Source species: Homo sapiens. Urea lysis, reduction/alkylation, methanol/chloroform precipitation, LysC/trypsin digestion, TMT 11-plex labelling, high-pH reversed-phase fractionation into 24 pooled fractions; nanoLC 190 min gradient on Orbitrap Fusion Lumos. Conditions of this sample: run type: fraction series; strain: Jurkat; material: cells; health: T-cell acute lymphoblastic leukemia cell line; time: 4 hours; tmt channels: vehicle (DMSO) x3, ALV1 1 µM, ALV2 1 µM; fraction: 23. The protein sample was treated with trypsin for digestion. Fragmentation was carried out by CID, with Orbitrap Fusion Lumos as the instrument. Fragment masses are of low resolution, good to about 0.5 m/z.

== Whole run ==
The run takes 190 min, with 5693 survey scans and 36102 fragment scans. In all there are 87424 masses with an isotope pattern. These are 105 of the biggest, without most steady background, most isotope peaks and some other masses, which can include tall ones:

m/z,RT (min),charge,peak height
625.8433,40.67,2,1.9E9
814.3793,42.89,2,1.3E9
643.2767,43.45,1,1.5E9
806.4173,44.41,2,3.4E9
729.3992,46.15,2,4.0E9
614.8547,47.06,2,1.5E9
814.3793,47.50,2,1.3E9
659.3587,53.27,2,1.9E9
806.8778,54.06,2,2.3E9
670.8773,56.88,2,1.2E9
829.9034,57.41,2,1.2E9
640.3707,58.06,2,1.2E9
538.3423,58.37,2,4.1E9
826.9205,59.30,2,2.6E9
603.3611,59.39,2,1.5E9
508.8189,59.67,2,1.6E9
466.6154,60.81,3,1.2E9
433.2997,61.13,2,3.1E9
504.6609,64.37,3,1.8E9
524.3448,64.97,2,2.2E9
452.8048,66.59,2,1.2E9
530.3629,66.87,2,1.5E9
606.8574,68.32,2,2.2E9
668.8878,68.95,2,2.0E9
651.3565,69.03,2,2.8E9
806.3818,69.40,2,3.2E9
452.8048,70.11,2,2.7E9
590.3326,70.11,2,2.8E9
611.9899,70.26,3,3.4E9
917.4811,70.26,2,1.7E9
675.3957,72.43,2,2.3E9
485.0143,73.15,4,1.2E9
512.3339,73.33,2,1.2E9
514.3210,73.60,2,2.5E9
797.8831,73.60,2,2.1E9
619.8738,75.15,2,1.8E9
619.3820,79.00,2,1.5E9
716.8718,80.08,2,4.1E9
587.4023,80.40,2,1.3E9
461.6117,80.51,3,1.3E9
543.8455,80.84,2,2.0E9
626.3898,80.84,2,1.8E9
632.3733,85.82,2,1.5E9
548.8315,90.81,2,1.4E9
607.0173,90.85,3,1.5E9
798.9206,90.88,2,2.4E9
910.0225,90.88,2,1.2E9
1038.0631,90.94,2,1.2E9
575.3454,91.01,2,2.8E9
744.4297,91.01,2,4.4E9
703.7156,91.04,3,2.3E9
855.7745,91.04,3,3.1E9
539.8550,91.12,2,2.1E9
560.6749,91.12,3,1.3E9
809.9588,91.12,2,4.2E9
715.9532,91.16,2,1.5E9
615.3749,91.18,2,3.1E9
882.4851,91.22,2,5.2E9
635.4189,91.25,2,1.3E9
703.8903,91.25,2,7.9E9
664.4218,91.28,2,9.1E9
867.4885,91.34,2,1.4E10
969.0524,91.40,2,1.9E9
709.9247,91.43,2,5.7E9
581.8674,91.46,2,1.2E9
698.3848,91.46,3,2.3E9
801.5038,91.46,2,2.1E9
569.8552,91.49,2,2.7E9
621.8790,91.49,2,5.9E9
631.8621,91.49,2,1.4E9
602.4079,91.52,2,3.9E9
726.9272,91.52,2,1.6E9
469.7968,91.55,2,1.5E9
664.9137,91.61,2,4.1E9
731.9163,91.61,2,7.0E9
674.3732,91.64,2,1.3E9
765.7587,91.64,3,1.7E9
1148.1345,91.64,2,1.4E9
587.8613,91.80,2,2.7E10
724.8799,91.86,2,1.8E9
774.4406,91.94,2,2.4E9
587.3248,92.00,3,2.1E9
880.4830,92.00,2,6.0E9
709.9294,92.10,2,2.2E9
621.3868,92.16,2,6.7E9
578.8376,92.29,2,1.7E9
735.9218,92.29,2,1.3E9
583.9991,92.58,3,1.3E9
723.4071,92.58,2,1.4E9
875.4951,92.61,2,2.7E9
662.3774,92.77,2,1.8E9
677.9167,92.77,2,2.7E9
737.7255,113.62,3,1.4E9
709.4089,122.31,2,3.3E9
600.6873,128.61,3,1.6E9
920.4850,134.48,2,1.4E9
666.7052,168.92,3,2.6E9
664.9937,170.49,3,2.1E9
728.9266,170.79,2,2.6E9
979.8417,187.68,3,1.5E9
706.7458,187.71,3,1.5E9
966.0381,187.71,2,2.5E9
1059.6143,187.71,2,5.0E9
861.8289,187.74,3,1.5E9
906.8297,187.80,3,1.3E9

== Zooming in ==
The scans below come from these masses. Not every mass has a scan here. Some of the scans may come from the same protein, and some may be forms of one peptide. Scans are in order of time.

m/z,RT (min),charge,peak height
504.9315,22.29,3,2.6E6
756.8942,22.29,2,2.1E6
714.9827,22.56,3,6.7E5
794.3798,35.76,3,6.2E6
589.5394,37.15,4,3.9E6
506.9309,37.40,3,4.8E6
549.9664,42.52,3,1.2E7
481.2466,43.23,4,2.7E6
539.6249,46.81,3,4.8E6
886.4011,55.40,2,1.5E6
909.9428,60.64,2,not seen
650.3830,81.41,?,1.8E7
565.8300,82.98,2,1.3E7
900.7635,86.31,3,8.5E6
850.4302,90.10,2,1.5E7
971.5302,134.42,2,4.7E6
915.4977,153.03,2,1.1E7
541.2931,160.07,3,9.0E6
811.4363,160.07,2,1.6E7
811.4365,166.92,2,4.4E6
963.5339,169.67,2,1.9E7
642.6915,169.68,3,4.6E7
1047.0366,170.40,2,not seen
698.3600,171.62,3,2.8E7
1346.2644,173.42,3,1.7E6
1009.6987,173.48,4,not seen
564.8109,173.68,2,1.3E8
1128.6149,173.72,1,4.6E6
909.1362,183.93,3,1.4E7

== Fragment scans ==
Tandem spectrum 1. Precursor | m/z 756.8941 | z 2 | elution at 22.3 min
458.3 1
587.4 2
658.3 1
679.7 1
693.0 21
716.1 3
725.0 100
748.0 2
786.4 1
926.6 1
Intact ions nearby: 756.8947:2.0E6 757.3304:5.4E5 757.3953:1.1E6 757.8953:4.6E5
Ion assignments: 458.3 b2; 587.4 b3; 786.4 b5
Top candidate: [+229.1629]-VEEAQGM[+15.9949]M[+15.9949]K[+229.1629] (prob. 90%)

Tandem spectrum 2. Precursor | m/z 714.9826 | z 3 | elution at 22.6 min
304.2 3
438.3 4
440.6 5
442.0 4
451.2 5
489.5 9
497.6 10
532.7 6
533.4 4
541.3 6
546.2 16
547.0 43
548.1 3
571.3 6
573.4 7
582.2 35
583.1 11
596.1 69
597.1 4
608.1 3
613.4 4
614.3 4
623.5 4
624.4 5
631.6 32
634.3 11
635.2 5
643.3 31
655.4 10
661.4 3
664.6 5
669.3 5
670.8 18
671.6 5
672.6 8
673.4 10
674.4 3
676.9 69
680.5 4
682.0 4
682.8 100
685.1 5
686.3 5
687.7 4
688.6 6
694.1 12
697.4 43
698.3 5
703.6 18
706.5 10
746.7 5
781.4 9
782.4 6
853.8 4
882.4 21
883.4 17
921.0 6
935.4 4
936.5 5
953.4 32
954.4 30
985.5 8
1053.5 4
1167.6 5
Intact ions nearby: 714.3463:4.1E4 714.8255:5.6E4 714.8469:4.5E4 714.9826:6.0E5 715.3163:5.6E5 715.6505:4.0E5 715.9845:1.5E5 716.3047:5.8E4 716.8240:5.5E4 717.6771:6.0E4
Ion assignments: 304.2 y2; 634.3 y5; 781.4 y6; 882.4 y7; 953.4 y8; 438.3 b2; 489.5 b7++; 546.2 b8++; 596.1 b9++; 631.6 b10++; 682.0 b11++; 533.4 b3-H2O; 497.6 b8-H3PO4++; 547.0 b9-H3PO4++; 706.5 b12-H3PO4++; 682.8 parent-H3PO4+++; 635.2 y5 13C; 782.4 y6 13C
Top candidate: [+229.1629]-AHLGSS[+79.9663]DNVATM[+15.9949]SNEER (prob. 50%); else [+229.1629]-AHLGS[+79.9663]SDNVATM[+15.9949]SNEER (prob. 45%)

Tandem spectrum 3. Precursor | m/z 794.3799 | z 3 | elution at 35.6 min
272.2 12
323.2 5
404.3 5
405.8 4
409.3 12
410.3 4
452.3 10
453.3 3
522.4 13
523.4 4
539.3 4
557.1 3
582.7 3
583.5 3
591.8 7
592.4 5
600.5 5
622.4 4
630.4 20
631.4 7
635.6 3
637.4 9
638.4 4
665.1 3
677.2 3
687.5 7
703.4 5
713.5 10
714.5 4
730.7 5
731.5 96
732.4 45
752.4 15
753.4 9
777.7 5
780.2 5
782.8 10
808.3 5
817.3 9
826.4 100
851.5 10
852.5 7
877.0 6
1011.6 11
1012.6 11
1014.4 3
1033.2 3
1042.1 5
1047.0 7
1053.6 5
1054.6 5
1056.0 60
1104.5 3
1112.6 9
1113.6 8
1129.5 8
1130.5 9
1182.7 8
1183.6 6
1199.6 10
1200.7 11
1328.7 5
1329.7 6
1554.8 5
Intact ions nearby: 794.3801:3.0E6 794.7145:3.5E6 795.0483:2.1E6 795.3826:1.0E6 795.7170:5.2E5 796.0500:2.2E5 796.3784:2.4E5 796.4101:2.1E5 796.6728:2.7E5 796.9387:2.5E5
Ion assignments: 272.2 y2; 409.3 y3; 522.4 y4; 637.4 y5; 752.4 y6; 851.5 y7; 1011.6 y8; 1112.6 y9; 557.1 y9++; 1199.6 y10; 600.5 y10++; 1328.7 y11; 665.1 y11++; 777.7 y13++; 826.4 y14++; 1033.2 y18++; 404.3 b2; 630.4 b4; 731.5 b5; 1053.6 b8; 1182.7 b9; 635.6 b10++; 1056.0 b17++; 713.5 b5-H2O; 703.4 a5; 410.3 y3 13C; 523.4 y4 13C; 631.4 b4 13C; 638.4 y5 13C; 714.5 b5-H2O 13C; 732.4 b5 13C; 753.4 y6 13C; 1113.6 y9 13C; 1183.6 b9 13C
Top candidate: [+229.1629]-SSPETPPQESTC[+57.0215]VDDIHPR (prob. 99%)

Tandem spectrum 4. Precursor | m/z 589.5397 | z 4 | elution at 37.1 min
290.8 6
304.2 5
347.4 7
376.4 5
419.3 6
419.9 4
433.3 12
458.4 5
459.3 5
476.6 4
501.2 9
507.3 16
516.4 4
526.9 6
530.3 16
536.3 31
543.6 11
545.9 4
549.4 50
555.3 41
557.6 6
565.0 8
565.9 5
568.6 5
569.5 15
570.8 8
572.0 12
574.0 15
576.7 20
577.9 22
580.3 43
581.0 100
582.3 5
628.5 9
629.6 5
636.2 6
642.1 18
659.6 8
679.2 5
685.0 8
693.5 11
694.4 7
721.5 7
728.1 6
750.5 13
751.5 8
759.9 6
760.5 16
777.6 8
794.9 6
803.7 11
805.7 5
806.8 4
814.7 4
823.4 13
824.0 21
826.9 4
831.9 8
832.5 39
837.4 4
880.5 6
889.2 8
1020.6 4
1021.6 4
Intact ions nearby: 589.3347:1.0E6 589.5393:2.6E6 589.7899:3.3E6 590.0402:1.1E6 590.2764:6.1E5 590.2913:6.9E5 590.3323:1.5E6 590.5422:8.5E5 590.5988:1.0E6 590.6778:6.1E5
Ion assignments: 304.2 y2; 433.3 y3; 580.3 y4; 693.5 y5; 750.5 y6; 837.4 y7; 419.3 y7++; 628.5 b4; 659.6 b10++; 507.3 b12+++; 803.7 b13++; 536.3 b13+++; 555.3 b14+++; 642.1 b16+++; 629.6 b4 13C; 751.5 y6 13C
Top candidate: [+229.1629]-AVLDNPHHGFSNSGIM[+15.9949]EER (prob. 99%)

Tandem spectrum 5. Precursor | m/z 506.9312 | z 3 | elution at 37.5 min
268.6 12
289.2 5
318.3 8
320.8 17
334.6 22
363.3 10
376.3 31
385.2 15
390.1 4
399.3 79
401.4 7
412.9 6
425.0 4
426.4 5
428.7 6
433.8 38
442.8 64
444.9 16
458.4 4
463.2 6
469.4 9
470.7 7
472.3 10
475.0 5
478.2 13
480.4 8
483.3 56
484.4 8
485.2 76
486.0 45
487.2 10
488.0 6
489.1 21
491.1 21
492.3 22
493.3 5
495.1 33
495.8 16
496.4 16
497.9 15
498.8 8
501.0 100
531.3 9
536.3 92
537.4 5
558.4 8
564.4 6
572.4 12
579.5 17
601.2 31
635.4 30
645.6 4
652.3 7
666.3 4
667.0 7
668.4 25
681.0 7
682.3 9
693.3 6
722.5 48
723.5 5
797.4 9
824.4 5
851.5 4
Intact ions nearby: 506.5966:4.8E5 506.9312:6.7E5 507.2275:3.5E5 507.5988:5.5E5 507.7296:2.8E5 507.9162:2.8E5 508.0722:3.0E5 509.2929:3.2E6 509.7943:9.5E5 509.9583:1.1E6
Ion assignments: 376.3 y1; 536.3 y2; 268.6 y2++; 635.4 y3; 318.3 y3++; 722.5 y4; 851.5 y5; 426.4 y5++; 495.1 y6++; 531.3 b2; 668.4 b3; 334.6 b3++; 797.4 b4; 399.3 b4++; 442.8 b5++; 492.3 b6++; 572.4 b7++; 433.8 b5-H2O++; 483.3 b6-H2O++; 501.0 parent-H2O+++; 537.4 y2 13C; 723.5 y4 13C
Top candidate: [+229.1629]-WDHESVC[+57.0215]K[+229.1629] (prob. 99%)

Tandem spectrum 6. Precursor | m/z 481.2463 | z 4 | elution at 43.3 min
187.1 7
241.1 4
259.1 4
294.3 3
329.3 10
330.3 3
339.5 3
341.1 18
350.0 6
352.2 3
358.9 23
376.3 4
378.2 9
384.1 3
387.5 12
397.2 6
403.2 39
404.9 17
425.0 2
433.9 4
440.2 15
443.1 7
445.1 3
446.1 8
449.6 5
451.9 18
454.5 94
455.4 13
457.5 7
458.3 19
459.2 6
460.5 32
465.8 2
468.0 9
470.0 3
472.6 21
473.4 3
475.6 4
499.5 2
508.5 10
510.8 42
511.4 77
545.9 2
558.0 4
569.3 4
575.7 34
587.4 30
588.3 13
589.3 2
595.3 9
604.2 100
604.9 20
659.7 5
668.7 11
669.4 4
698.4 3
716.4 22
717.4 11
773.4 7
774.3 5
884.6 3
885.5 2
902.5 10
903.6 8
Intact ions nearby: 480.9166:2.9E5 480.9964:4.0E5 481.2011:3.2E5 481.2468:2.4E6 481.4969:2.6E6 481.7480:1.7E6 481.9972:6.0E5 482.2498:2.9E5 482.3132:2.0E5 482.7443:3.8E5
Ion assignments: 404.9 y6++; 454.5 y7++; 510.8 y8++; 341.1 y8+++; 575.7 y9++; 604.2 y10++; 403.2 y10+++; 668.7 y11++; 329.3 b1; 458.3 b2; 587.4 b3; 716.4 b4; 358.9 b4++; 773.4 b5; 387.5 b5++; 902.5 b6; 451.9 b6++; 508.5 b7++; 558.0 b8++; 569.3 b3-H2O; 698.4 b4-H2O; 595.3 y10-NH3++ or y10-H2O++; 459.2 b2 13C; 588.3 b3 13C; 717.4 b4 13C
Top candidate: [+229.1629]-VEEEGEIVMVHEHR (prob. 99%)

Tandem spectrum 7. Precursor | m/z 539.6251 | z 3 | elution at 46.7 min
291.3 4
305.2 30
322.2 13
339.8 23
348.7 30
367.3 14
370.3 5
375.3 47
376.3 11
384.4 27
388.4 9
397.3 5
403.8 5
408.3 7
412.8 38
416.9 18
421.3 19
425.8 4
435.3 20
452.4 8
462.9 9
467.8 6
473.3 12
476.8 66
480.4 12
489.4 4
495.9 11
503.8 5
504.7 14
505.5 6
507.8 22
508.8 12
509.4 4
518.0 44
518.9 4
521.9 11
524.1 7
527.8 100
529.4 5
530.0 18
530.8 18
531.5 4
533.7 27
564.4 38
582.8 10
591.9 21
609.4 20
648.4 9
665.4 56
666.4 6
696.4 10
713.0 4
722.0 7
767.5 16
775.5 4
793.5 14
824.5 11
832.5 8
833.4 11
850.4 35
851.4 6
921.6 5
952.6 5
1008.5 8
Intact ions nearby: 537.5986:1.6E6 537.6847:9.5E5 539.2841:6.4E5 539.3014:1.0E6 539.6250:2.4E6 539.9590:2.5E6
Ion assignments: 322.2 y2; 435.3 y3; 564.4 y4; 665.4 y5; 793.5 y6; 397.3 y6++; 850.4 y7; 425.8 y7++; 921.6 y8; 1008.5 y9; 504.7 y9++; 367.3 b1; 480.4 b2; 609.4 b3; 696.4 b4; 348.7 b4++; 767.5 b5; 384.4 b5++; 824.5 b6; 412.8 b6++; 952.6 b7; 476.8 b7++; 591.9 b9++; 722.0 b11++; 775.5 y6-H2O; 388.4 y6-H2O++; 832.5 y7-H2O; 833.4 y7-NH3; 416.9 y7-H2O++; 495.9 y9-H2O++; 403.8 b6-H2O++; 467.8 b7-H2O++; 582.8 b9-H2O++; 713.0 b11-H2O++; 305.2 b3++ or y2-NH3; 648.4 b10++ or y5-NH3; 533.7 parent-H2O+++; 666.4 y5 13C; 851.4 y7 13C
Top candidate: [+229.1629]-HLESAGQTEIFR (prob. 99%)

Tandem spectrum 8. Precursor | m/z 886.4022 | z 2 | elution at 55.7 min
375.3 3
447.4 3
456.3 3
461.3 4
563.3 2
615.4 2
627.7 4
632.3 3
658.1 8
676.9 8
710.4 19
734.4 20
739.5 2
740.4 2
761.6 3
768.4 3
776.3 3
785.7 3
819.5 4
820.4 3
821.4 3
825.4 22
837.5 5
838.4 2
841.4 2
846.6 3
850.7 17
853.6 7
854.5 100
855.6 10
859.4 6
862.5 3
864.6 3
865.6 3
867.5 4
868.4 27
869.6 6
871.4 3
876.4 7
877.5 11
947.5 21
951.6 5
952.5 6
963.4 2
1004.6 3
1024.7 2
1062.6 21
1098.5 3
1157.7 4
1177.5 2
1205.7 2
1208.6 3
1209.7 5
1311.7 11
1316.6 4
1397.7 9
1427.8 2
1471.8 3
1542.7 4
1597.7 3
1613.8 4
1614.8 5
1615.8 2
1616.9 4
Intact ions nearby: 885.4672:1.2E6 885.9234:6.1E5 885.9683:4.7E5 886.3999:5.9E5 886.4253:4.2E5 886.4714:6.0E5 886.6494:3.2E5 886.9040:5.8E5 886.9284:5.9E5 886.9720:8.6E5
Ion assignments: 375.3 y3; 761.6 y7; 947.5 y8; 1062.6 y9; 1427.8 y12; 710.4 b4; 825.4 b5; 1098.5 b7; 1397.7 b10; 1597.7 b12; 877.5 parent-H2O++
Top candidate: [+229.1629]-DYSN[+0.9840]DWSPSDTVR (prob. 99%)

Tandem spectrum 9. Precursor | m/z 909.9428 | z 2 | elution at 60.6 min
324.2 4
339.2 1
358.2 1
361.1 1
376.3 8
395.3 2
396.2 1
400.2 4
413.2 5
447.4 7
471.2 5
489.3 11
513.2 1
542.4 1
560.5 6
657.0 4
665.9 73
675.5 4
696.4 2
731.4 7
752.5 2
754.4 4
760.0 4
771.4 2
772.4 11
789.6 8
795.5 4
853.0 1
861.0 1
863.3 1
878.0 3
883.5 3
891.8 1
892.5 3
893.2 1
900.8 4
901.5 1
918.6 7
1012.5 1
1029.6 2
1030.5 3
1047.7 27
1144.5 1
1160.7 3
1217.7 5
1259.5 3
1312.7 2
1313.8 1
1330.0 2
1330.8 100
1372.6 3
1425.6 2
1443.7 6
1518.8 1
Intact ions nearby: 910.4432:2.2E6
Ion assignments: 376.3 y1; 447.4 y2; 560.5 y3; 675.5 y4; 789.6 y5; 918.6 y6; 1047.7 y7; 1160.7 y8; 1217.7 y9; 1330.8 y10; 665.9 y10++; 731.4 y11++; 760.0 y12++; 795.5 y13++; 489.3 b6; 772.4 b9; 1030.5 b11; 1259.5 b13; 1372.6 b14; 1443.7 b15; 657.0 y10-H2O++; 471.2 b6-H2O; 754.4 b9-H2O; 883.5 b10-H2O; 1012.5 b11-H2O; 1425.6 b15-H2O
Top candidate: GGDAGMP[+15.9949]GIEENDLAK[+229.1629] (prob. 99%)

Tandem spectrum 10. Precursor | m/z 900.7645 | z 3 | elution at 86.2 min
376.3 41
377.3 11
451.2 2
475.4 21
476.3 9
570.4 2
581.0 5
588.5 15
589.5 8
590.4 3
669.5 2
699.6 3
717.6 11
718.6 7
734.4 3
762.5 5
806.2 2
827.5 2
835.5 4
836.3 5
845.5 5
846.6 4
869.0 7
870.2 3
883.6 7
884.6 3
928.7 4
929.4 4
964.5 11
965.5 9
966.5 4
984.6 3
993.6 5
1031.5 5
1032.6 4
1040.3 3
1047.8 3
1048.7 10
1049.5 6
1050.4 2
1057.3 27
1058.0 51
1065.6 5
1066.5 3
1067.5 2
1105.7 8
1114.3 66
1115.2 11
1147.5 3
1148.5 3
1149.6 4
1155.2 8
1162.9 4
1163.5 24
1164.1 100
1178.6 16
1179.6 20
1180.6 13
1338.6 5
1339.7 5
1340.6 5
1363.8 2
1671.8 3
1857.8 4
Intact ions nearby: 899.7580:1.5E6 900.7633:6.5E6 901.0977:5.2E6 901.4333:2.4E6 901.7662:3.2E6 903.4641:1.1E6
Ion assignments: 376.3 y1; 475.4 y2; 588.5 y3; 717.6 y4; 845.5 y5; 1031.5 y7; 581.0 y8++; 869.0 y13++; 1048.7 y16++; 734.4 b4; 835.5 b5; 964.5 b6; 1065.6 b7; 1178.6 b8; 1338.6 b9; 1057.3 b16++; 1163.5 b18++; 570.4 y3-H2O; 699.6 y4-H2O; 827.5 y5-H2O; 377.3 y1 13C; 476.3 y2 13C; 1066.5 b7 13C
Top candidate: [+229.1629]-NNM[+15.9949]ETETLC[+57.0215]SDEDAQELVK[+229.1629] (prob. 99%)

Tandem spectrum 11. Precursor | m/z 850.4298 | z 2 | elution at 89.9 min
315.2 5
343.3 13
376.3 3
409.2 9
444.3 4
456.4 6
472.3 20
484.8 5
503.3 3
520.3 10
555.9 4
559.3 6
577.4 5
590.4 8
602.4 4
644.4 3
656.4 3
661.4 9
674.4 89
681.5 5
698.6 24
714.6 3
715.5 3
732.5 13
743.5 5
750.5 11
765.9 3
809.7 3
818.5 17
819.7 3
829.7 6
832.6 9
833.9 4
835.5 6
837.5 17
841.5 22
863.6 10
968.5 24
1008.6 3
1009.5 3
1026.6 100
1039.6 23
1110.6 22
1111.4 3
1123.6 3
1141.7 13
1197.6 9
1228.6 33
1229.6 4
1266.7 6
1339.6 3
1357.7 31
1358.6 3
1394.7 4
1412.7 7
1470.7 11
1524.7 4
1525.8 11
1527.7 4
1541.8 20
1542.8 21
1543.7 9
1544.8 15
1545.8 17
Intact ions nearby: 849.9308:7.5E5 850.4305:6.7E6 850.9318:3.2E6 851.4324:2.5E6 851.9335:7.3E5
Ion assignments: 503.3 y4; 590.4 y5; 661.4 y6; 732.5 y7; 863.6 y8; 1026.6 y9; 1141.7 y10; 1228.6 y11; 1357.7 y12; 343.3 b1; 472.3 b2; 559.3 b3; 674.4 b4; 837.5 b5; 968.5 b6; 1039.6 b7; 1110.6 b8; 1197.6 b9; 1412.7 b11; 1525.8 b12; 644.4 y6-NH3; 714.6 y7-H2O; 715.5 y7-NH3; 1008.6 y9-H2O; 1123.6 y10-H2O; 1339.6 y12-H2O; 656.4 b4-H2O; 1266.7 b10-H2O; 1394.7 b11-H2O; 315.2 a1; 444.3 a2; 841.5 parent-H2O++; 1111.4 b8 13C; 1229.6 y11 13C; 1358.6 y12 13C
Top candidate: [+229.1629]-LESDYMAASSQLR (prob. 99%)

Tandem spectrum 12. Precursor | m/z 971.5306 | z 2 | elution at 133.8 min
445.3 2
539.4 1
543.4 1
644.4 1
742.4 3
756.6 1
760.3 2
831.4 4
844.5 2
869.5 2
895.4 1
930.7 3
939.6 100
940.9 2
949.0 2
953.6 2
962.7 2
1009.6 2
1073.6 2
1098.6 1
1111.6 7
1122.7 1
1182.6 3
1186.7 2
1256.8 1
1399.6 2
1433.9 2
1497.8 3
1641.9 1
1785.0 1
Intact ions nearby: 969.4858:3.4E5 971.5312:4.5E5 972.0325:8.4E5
Ion assignments: 539.4 y2; 1497.8 y10; 756.6 b6; 869.5 b7; 1256.8 b10
Top candidate: [+229.1629]-AGSPTLLNC[+57.0215]LM[+15.9949]YK[+229.1629] (prob. 90%)

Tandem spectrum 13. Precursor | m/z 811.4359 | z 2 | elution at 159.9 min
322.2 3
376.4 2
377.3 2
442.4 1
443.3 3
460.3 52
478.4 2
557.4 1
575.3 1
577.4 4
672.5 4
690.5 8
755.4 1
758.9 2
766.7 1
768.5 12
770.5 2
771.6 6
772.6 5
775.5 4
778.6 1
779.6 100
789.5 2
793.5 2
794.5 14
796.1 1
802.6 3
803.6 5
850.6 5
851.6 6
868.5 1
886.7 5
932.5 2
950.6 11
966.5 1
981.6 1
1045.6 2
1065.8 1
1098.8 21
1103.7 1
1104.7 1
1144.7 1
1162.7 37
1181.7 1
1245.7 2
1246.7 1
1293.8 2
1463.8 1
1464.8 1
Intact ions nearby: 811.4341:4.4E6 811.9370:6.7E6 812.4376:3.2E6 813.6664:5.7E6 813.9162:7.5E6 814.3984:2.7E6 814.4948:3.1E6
Ion assignments: 460.3 y4; 575.3 y5; 1045.6 y9; 1245.7 y11; 377.3 b1; 478.4 b2; 577.4 b3; 690.5 b4; 803.6 b5; 950.6 b6; 1162.7 b8; 443.3 y4-NH3; 775.5 a5; 802.6 parent-H2O++; 1246.7 y11 13C
Top candidate: [+229.1629]-FTVLLM[+15.9949]PN[+0.9840]GPMR (prob. 99%)

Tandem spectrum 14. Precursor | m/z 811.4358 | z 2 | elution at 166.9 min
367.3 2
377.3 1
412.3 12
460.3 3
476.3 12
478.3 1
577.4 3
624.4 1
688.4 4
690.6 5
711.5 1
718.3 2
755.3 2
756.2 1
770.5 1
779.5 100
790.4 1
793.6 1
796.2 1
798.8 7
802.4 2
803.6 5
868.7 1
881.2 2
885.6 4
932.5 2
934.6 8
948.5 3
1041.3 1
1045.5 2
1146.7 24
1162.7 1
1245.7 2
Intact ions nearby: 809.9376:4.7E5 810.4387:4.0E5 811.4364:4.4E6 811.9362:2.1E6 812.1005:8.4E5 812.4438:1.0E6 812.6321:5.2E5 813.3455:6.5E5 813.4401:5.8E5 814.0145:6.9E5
Same precursor as scan 13, but 7 min later. A modification may sit on another residue here, which would move the fragments between the two sites. Recurring here: that scan's b1, b2, b3, b4 and b5.
Ion assignments: 476.3 y4; 688.4 y6; 377.3 b1; 478.3 b2; 577.4 b3; 690.6 b4; 803.6 b5; 934.6 b6; 1146.7 b8; 460.3 b2-H2O
Top candidate: [+229.1629]-FTVLLMPN[+0.9840]GPM[+15.9949]R (prob. 98%)

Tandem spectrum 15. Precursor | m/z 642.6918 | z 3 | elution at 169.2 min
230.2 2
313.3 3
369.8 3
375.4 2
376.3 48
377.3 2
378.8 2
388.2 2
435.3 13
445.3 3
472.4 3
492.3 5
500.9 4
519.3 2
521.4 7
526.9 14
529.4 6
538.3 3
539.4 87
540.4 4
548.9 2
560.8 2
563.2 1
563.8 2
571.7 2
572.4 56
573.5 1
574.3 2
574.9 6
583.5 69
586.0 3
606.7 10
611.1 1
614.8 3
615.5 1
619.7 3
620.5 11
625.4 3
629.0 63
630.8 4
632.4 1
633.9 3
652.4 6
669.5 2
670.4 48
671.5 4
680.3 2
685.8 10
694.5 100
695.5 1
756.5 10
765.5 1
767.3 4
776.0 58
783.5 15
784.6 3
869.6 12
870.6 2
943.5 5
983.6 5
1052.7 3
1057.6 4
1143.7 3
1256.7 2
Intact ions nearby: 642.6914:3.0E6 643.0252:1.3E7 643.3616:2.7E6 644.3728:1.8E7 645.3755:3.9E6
Relative to scan 12, the neutral mass is about 15.99 Da lighter. The peaks in common include scan 12's b6, b7, b10 and y2.
Ion assignments: 376.3 y1; 539.4 y2; 670.4 y3; 783.5 y4; 943.5 y5; 472.4 y5++; 1057.6 y6; 529.4 y6++; 586.0 y7++; 445.3 b3; 756.5 b6; 378.8 b6++; 869.6 b7; 435.3 b7++; 983.6 b8; 492.3 b8++; 1143.7 b9; 572.4 b9++; 1256.7 b10; 629.0 b10++; 694.5 b11++; 776.0 b12++; 521.4 y2-H2O; 652.4 y3-H2O; 625.4 b5-H2O; 369.8 b6-H2O++; 685.8 b11-H2O++ or b11-NH3++; 377.3 y1 13C; 540.4 y2 13C; 671.5 y3 13C; 784.6 y4 13C; 870.6 b7 13C
Top candidate: [+229.1629]-AGSPTLLNC[+57.0215]LMYK[+229.1629] (prob. 99%)

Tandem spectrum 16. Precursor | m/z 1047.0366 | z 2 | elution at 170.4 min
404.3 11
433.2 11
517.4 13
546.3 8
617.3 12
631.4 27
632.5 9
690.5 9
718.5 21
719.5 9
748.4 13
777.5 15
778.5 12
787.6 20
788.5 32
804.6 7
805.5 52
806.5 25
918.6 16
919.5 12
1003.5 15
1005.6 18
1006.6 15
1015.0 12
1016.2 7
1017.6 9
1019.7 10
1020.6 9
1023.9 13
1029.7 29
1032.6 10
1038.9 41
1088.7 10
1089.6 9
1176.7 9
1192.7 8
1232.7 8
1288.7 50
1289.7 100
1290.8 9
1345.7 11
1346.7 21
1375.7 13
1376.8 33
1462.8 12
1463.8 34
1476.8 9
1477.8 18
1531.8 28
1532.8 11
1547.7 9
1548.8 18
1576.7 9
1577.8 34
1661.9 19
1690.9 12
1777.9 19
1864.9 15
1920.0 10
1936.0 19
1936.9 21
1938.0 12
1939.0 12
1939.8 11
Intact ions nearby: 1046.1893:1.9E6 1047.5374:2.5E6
Ion assignments: 433.2 y4; 546.3 y5; 617.3 y6; 748.4 y7; 918.6 y9; 1005.6 y10; 1288.7 y12; 1375.7 y13; 1462.8 y14; 1576.7 y15; 404.3 b2; 517.4 b3; 631.4 b4; 718.5 b5; 805.5 b6; 1088.7 b8; 1232.7 b10; 1345.7 b11; 1476.8 b12; 1547.7 b13; 787.6 b6-H2O; 788.5 b6-NH3; 690.5 a5; 777.5 a6; 632.5 b4 13C; 719.5 b5 13C; 806.5 b6 13C
Top candidate: [+229.1629]-SSLNSSPWSGLMALGNSR (prob. 99%)

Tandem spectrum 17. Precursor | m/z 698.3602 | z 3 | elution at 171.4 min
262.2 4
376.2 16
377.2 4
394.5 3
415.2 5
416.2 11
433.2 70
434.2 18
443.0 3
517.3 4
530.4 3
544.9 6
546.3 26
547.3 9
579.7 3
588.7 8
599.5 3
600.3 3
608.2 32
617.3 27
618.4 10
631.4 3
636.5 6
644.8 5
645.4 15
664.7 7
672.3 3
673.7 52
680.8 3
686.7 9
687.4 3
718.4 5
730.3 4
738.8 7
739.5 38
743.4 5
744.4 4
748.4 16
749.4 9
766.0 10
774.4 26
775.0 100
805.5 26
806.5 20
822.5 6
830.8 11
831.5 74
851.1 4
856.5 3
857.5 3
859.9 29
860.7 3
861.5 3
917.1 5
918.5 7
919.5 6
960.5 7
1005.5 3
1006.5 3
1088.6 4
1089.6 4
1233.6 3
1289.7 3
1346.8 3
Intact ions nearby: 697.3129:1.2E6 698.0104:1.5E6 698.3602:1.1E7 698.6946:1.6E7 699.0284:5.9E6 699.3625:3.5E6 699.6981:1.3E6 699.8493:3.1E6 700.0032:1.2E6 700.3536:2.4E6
Same neutral mass as scan 16, in a different charge state. Shared peaks include that scan's b6, b8, y4, y5, y6, y7, y9 and y10.
Ion assignments: 262.2 y2; 376.2 y3; 433.2 y4; 546.3 y5; 617.3 y6; 748.4 y7; 918.5 y9; 1005.5 y10; 644.8 y12++; 517.3 b3; 631.4 b4; 718.4 b5; 805.5 b6; 1088.6 b8; 673.7 b11++; 738.8 b12++; 774.4 b13++; 830.8 b14++; 859.9 b15++; 415.2 y4-H2O; 416.2 y4-NH3; 608.2 b10-H2O++; 377.2 y3 13C; 434.2 y4 13C; 547.3 y5 13C; 618.4 y6 13C; 749.4 y7 13C
Top candidate: [+229.1629]-SSLNSSPWSGLMALGNSR (prob. 99%)

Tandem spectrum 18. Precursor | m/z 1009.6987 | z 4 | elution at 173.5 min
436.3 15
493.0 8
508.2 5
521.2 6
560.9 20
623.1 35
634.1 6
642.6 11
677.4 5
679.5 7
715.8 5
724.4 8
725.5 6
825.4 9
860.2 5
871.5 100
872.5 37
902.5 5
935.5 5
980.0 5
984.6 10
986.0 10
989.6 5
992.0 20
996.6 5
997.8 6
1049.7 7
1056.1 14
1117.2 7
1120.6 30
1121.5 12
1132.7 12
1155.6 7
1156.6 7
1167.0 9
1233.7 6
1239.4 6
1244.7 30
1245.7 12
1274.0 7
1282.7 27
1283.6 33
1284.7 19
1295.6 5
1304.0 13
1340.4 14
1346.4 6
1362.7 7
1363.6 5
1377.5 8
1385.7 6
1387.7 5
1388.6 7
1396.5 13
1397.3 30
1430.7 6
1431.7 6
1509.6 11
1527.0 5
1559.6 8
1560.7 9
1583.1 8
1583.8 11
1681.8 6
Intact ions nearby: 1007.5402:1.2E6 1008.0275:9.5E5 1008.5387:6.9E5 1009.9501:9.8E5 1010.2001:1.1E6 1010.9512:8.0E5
Ion assignments: 871.5 y8; 436.3 y8++; 984.6 y9; 493.0 y9++; 1244.7 y11; 623.1 y11++; 679.5 y12++; 1117.2 y20++; 1304.0 y23++; 1377.5 y24++; 677.4 b4; 935.5 b6; 1120.6 b8; 560.9 b8++; 1283.6 b9; 642.6 b9++; 1430.7 b10; 1559.6 b11; 1132.7 b17++; 1282.7 b20++; 1340.4 b21++; 1396.5 b22++; 1167.0 b18-H2O++; 1387.7 b22-H2O++; 872.5 y8 13C; 1121.5 b8 13C; 1245.7 y11 13C; 1284.7 b9 13C; 1431.7 b10 13C; 1560.7 b11 13C
Top candidate: [+229.1629]-ANFDEENAYFEDEEEDSSNVDLPYIPAENSPTR (prob. 90%)

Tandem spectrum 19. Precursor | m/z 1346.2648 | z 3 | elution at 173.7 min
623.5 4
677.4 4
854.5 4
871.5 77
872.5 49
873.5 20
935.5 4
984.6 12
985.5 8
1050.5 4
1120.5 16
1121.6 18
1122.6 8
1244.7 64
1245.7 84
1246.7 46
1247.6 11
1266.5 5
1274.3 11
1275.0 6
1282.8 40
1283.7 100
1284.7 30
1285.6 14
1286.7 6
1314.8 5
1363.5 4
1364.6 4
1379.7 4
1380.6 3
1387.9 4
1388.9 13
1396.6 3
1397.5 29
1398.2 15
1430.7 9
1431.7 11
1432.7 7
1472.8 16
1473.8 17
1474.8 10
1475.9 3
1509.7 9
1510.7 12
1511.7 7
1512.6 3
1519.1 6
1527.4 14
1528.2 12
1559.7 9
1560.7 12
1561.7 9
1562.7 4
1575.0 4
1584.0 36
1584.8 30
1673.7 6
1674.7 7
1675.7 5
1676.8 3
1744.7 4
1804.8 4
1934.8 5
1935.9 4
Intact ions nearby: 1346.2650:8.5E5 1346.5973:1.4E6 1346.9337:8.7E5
Relative to scan 18, the neutral mass is about 1.01 Da heavier. The peaks in common include scan 18's b4, b6, b20++, y8, y9 and y11.
Ion assignments: 871.5 y8; 984.6 y9; 1244.7 y11; 1472.8 y13; 677.4 b4; 935.5 b6; 1050.5 b7; 1121.6 b8; 1431.7 b10; 1560.7 b11; 1804.8 b13; 1282.8 b20++; 1397.5 b22++; 1527.4 b24++; 1584.0 b25++; 854.5 y8-NH3; 1274.3 b20-H2O++; 872.5 y8 13C; 985.5 y9 13C; 1122.6 b8 13C; 1432.7 b10 13C; 1473.8 y13 13C; 1561.7 b11 13C
Top candidate: [+229.1629]-ANFDEEN[+0.9840]AYFEDEEEDSSNVDLPYIPAENSPTR (prob. 60%); else [+229.1629]-ANFDEENAYFEDEEEDSSNVDLPYIPAENSPTR at M+1 (prob. 25%)

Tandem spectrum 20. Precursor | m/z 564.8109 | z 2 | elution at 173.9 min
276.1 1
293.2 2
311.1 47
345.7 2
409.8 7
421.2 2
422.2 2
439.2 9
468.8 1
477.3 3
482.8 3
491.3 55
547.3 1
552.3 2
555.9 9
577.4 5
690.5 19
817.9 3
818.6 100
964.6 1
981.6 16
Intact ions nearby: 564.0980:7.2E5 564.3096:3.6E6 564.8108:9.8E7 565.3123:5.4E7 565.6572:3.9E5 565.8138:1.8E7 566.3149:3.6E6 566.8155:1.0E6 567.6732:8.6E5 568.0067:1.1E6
Ion assignments: 311.1 y2; 439.2 y3; 552.3 y4; 577.4 b3; 690.5 b4; 818.6 b5; 981.6 b6; 293.2 y2-H2O; 421.2 y3-H2O; 422.2 y3-NH3; 964.6 b6-NH3; 555.9 parent-H2O++
Top candidate: [+229.1629]-FSLLQYE (prob. 99%)

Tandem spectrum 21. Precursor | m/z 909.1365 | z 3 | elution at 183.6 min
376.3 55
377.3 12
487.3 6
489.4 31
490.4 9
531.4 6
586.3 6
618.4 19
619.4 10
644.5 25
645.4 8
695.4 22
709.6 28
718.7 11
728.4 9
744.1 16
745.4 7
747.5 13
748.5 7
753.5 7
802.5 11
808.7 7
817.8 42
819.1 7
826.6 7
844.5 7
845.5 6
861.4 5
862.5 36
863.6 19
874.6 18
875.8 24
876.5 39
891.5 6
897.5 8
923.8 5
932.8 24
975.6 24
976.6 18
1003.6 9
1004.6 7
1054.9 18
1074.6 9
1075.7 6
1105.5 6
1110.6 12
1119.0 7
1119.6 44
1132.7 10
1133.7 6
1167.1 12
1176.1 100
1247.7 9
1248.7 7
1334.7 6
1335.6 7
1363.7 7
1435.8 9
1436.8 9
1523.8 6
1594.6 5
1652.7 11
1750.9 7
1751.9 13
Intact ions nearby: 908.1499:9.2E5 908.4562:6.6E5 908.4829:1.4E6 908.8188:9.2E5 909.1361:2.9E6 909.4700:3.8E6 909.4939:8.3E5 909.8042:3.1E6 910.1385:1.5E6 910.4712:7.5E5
Ion assignments: 376.3 y1; 489.4 y2; 618.4 y3; 747.5 y4; 862.5 y5; 975.6 y6; 1074.6 y7; 531.4 b3; 644.5 b4; 745.4 b5; 874.6 b6; 1003.6 b7; 1132.7 b8; 1247.7 b9; 1334.7 b10; 1435.8 b11; 718.7 b11++; 826.6 b13++; 1750.9 b14; 875.8 b14++; 932.8 b15++; 1054.9 b17++; 1119.0 b18++; 844.5 y5-H2O; 728.4 b5-NH3; 709.6 b11-H2O++; 817.8 b13-H2O++; 1167.1 b19-H2O++ or b19-NH3++; 377.3 y1 13C; 490.4 y2 13C; 619.4 y3 13C; 645.4 b4 13C; 748.5 y4 13C; 863.6 y5 13C; 976.6 y6 13C; 1004.6 b7 13C; 1075.7 y7 13C; 1133.7 b8 13C; 1248.7 b9 13C; 1436.8 b11 13C
Top candidate: [+229.1629]-TSLITEEEDSTSEVLDEELK[+229.1629] (prob. 99%)

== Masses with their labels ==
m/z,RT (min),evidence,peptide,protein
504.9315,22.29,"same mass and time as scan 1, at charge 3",[+229.1629]-VEEAQGM[+15.9949]M[+15.9949]K[+229.1629],LUC7L3
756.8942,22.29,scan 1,[+229.1629]-VEEAQGM[+15.9949]M[+15.9949]K[+229.1629],LUC7L3
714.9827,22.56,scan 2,[+229.1629]-AHLGSS[+79.9663]DNVATM[+15.9949]SNEER (site uncertain),FAM169A
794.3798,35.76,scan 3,[+229.1629]-SSPETPPQESTC[+57.0215]VDDIHPR,INPP5F
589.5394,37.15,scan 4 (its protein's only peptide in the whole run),[+229.1629]-AVLDNPHHGFSNSGIM[+15.9949]EER,TOR2A (rests on one peptide)
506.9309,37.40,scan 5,[+229.1629]-WDHESVC[+57.0215]K[+229.1629],LUC7L3
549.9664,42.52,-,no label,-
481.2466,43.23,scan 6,[+229.1629]-VEEEGEIVMVHEHR,RAPGEF6
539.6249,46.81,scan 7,[+229.1629]-HLESAGQTEIFR,VIPAS39
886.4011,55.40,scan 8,[+229.1629]-DYSN[+0.9840]DWSPSDTVR,VIPAS39
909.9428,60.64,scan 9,GGDAGMP[+15.9949]GIEENDLAK[+229.1629],GOLM2
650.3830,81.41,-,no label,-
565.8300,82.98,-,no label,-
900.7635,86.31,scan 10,[+229.1629]-NNM[+15.9949]ETETLC[+57.0215]SDEDAQELVK[+229.1629],RAPGEF6
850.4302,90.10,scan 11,[+229.1629]-LESDYMAASSQLR,SMC5
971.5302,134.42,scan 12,[+229.1629]-AGSPTLLNC[+57.0215]LM[+15.9949]YK[+229.1629],STT3B
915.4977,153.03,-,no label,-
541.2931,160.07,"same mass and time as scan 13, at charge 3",[+229.1629]-FTVLLM[+15.9949]PN[+0.9840]GPMR,PA2G4
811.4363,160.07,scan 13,[+229.1629]-FTVLLM[+15.9949]PN[+0.9840]GPMR,PA2G4
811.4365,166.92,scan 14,[+229.1629]-FTVLLMPN[+0.9840]GPM[+15.9949]R,PA2G4
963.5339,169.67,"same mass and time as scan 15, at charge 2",[+229.1629]-AGSPTLLNC[+57.0215]LMYK[+229.1629],STT3B
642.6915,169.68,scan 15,[+229.1629]-AGSPTLLNC[+57.0215]LMYK[+229.1629],STT3B
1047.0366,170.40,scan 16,[+229.1629]-SSLNSSPWSGLMALGNSR,STT3B
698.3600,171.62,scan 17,[+229.1629]-SSLNSSPWSGLMALGNSR,STT3B
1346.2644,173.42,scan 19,[+229.1629]-ANFDEEN[+0.9840]AYFEDEEEDSSNVDLPYIPAENSPTR (uncertain),DDX42
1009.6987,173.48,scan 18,[+229.1629]-ANFDEENAYFEDEEEDSSNVDLPYIPAENSPTR,DDX42
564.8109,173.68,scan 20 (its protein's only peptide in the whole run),[+229.1629]-FSLLQYE,APRT (rests on one peptide)
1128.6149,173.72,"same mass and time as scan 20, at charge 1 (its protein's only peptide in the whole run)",[+229.1629]-FSLLQYE,APRT (rests on one peptide)
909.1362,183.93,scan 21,[+229.1629]-TSLITEEEDSTSEVLDEELK[+229.1629],FAM169A

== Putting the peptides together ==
- Scans 1 and 5: 2 peptides of Luc7-like protein 3 (LUC7L3, O95232). These scans cover residues 29-36 and 152-160 of its 432 residues.
- Scans 2 and 21: 2 peptides of Soluble lamin-associated protein of 75 kDa (FAM169A, Q9Y6X4). These scans cover residues 438-457 and 522-538 of its 670 residues.
- Scans 6 and 10: 2 peptides of Rap guanine nucleotide exchange factor 6 (RAPGEF6, Q8TEU7). These scans cover residues 390-403 and 832-850 of its 1601 residues.
- Scans 7 and 8: 2 peptides of Spermatogenesis-defective protein 39 homolog (VIPAS39, Q9H9C1). These scans cover residues 150-162 and 309-320 of its 493 residues.
- Scans 12, 15, 16 and 17: 2 peptides of Dolichyl-diphosphooligosaccharide--protein glycosyltransferase subunit STT3B (STT3B, Q8TCJ2). These scans cover residues 13-30 and 707-719 of its 826 residues.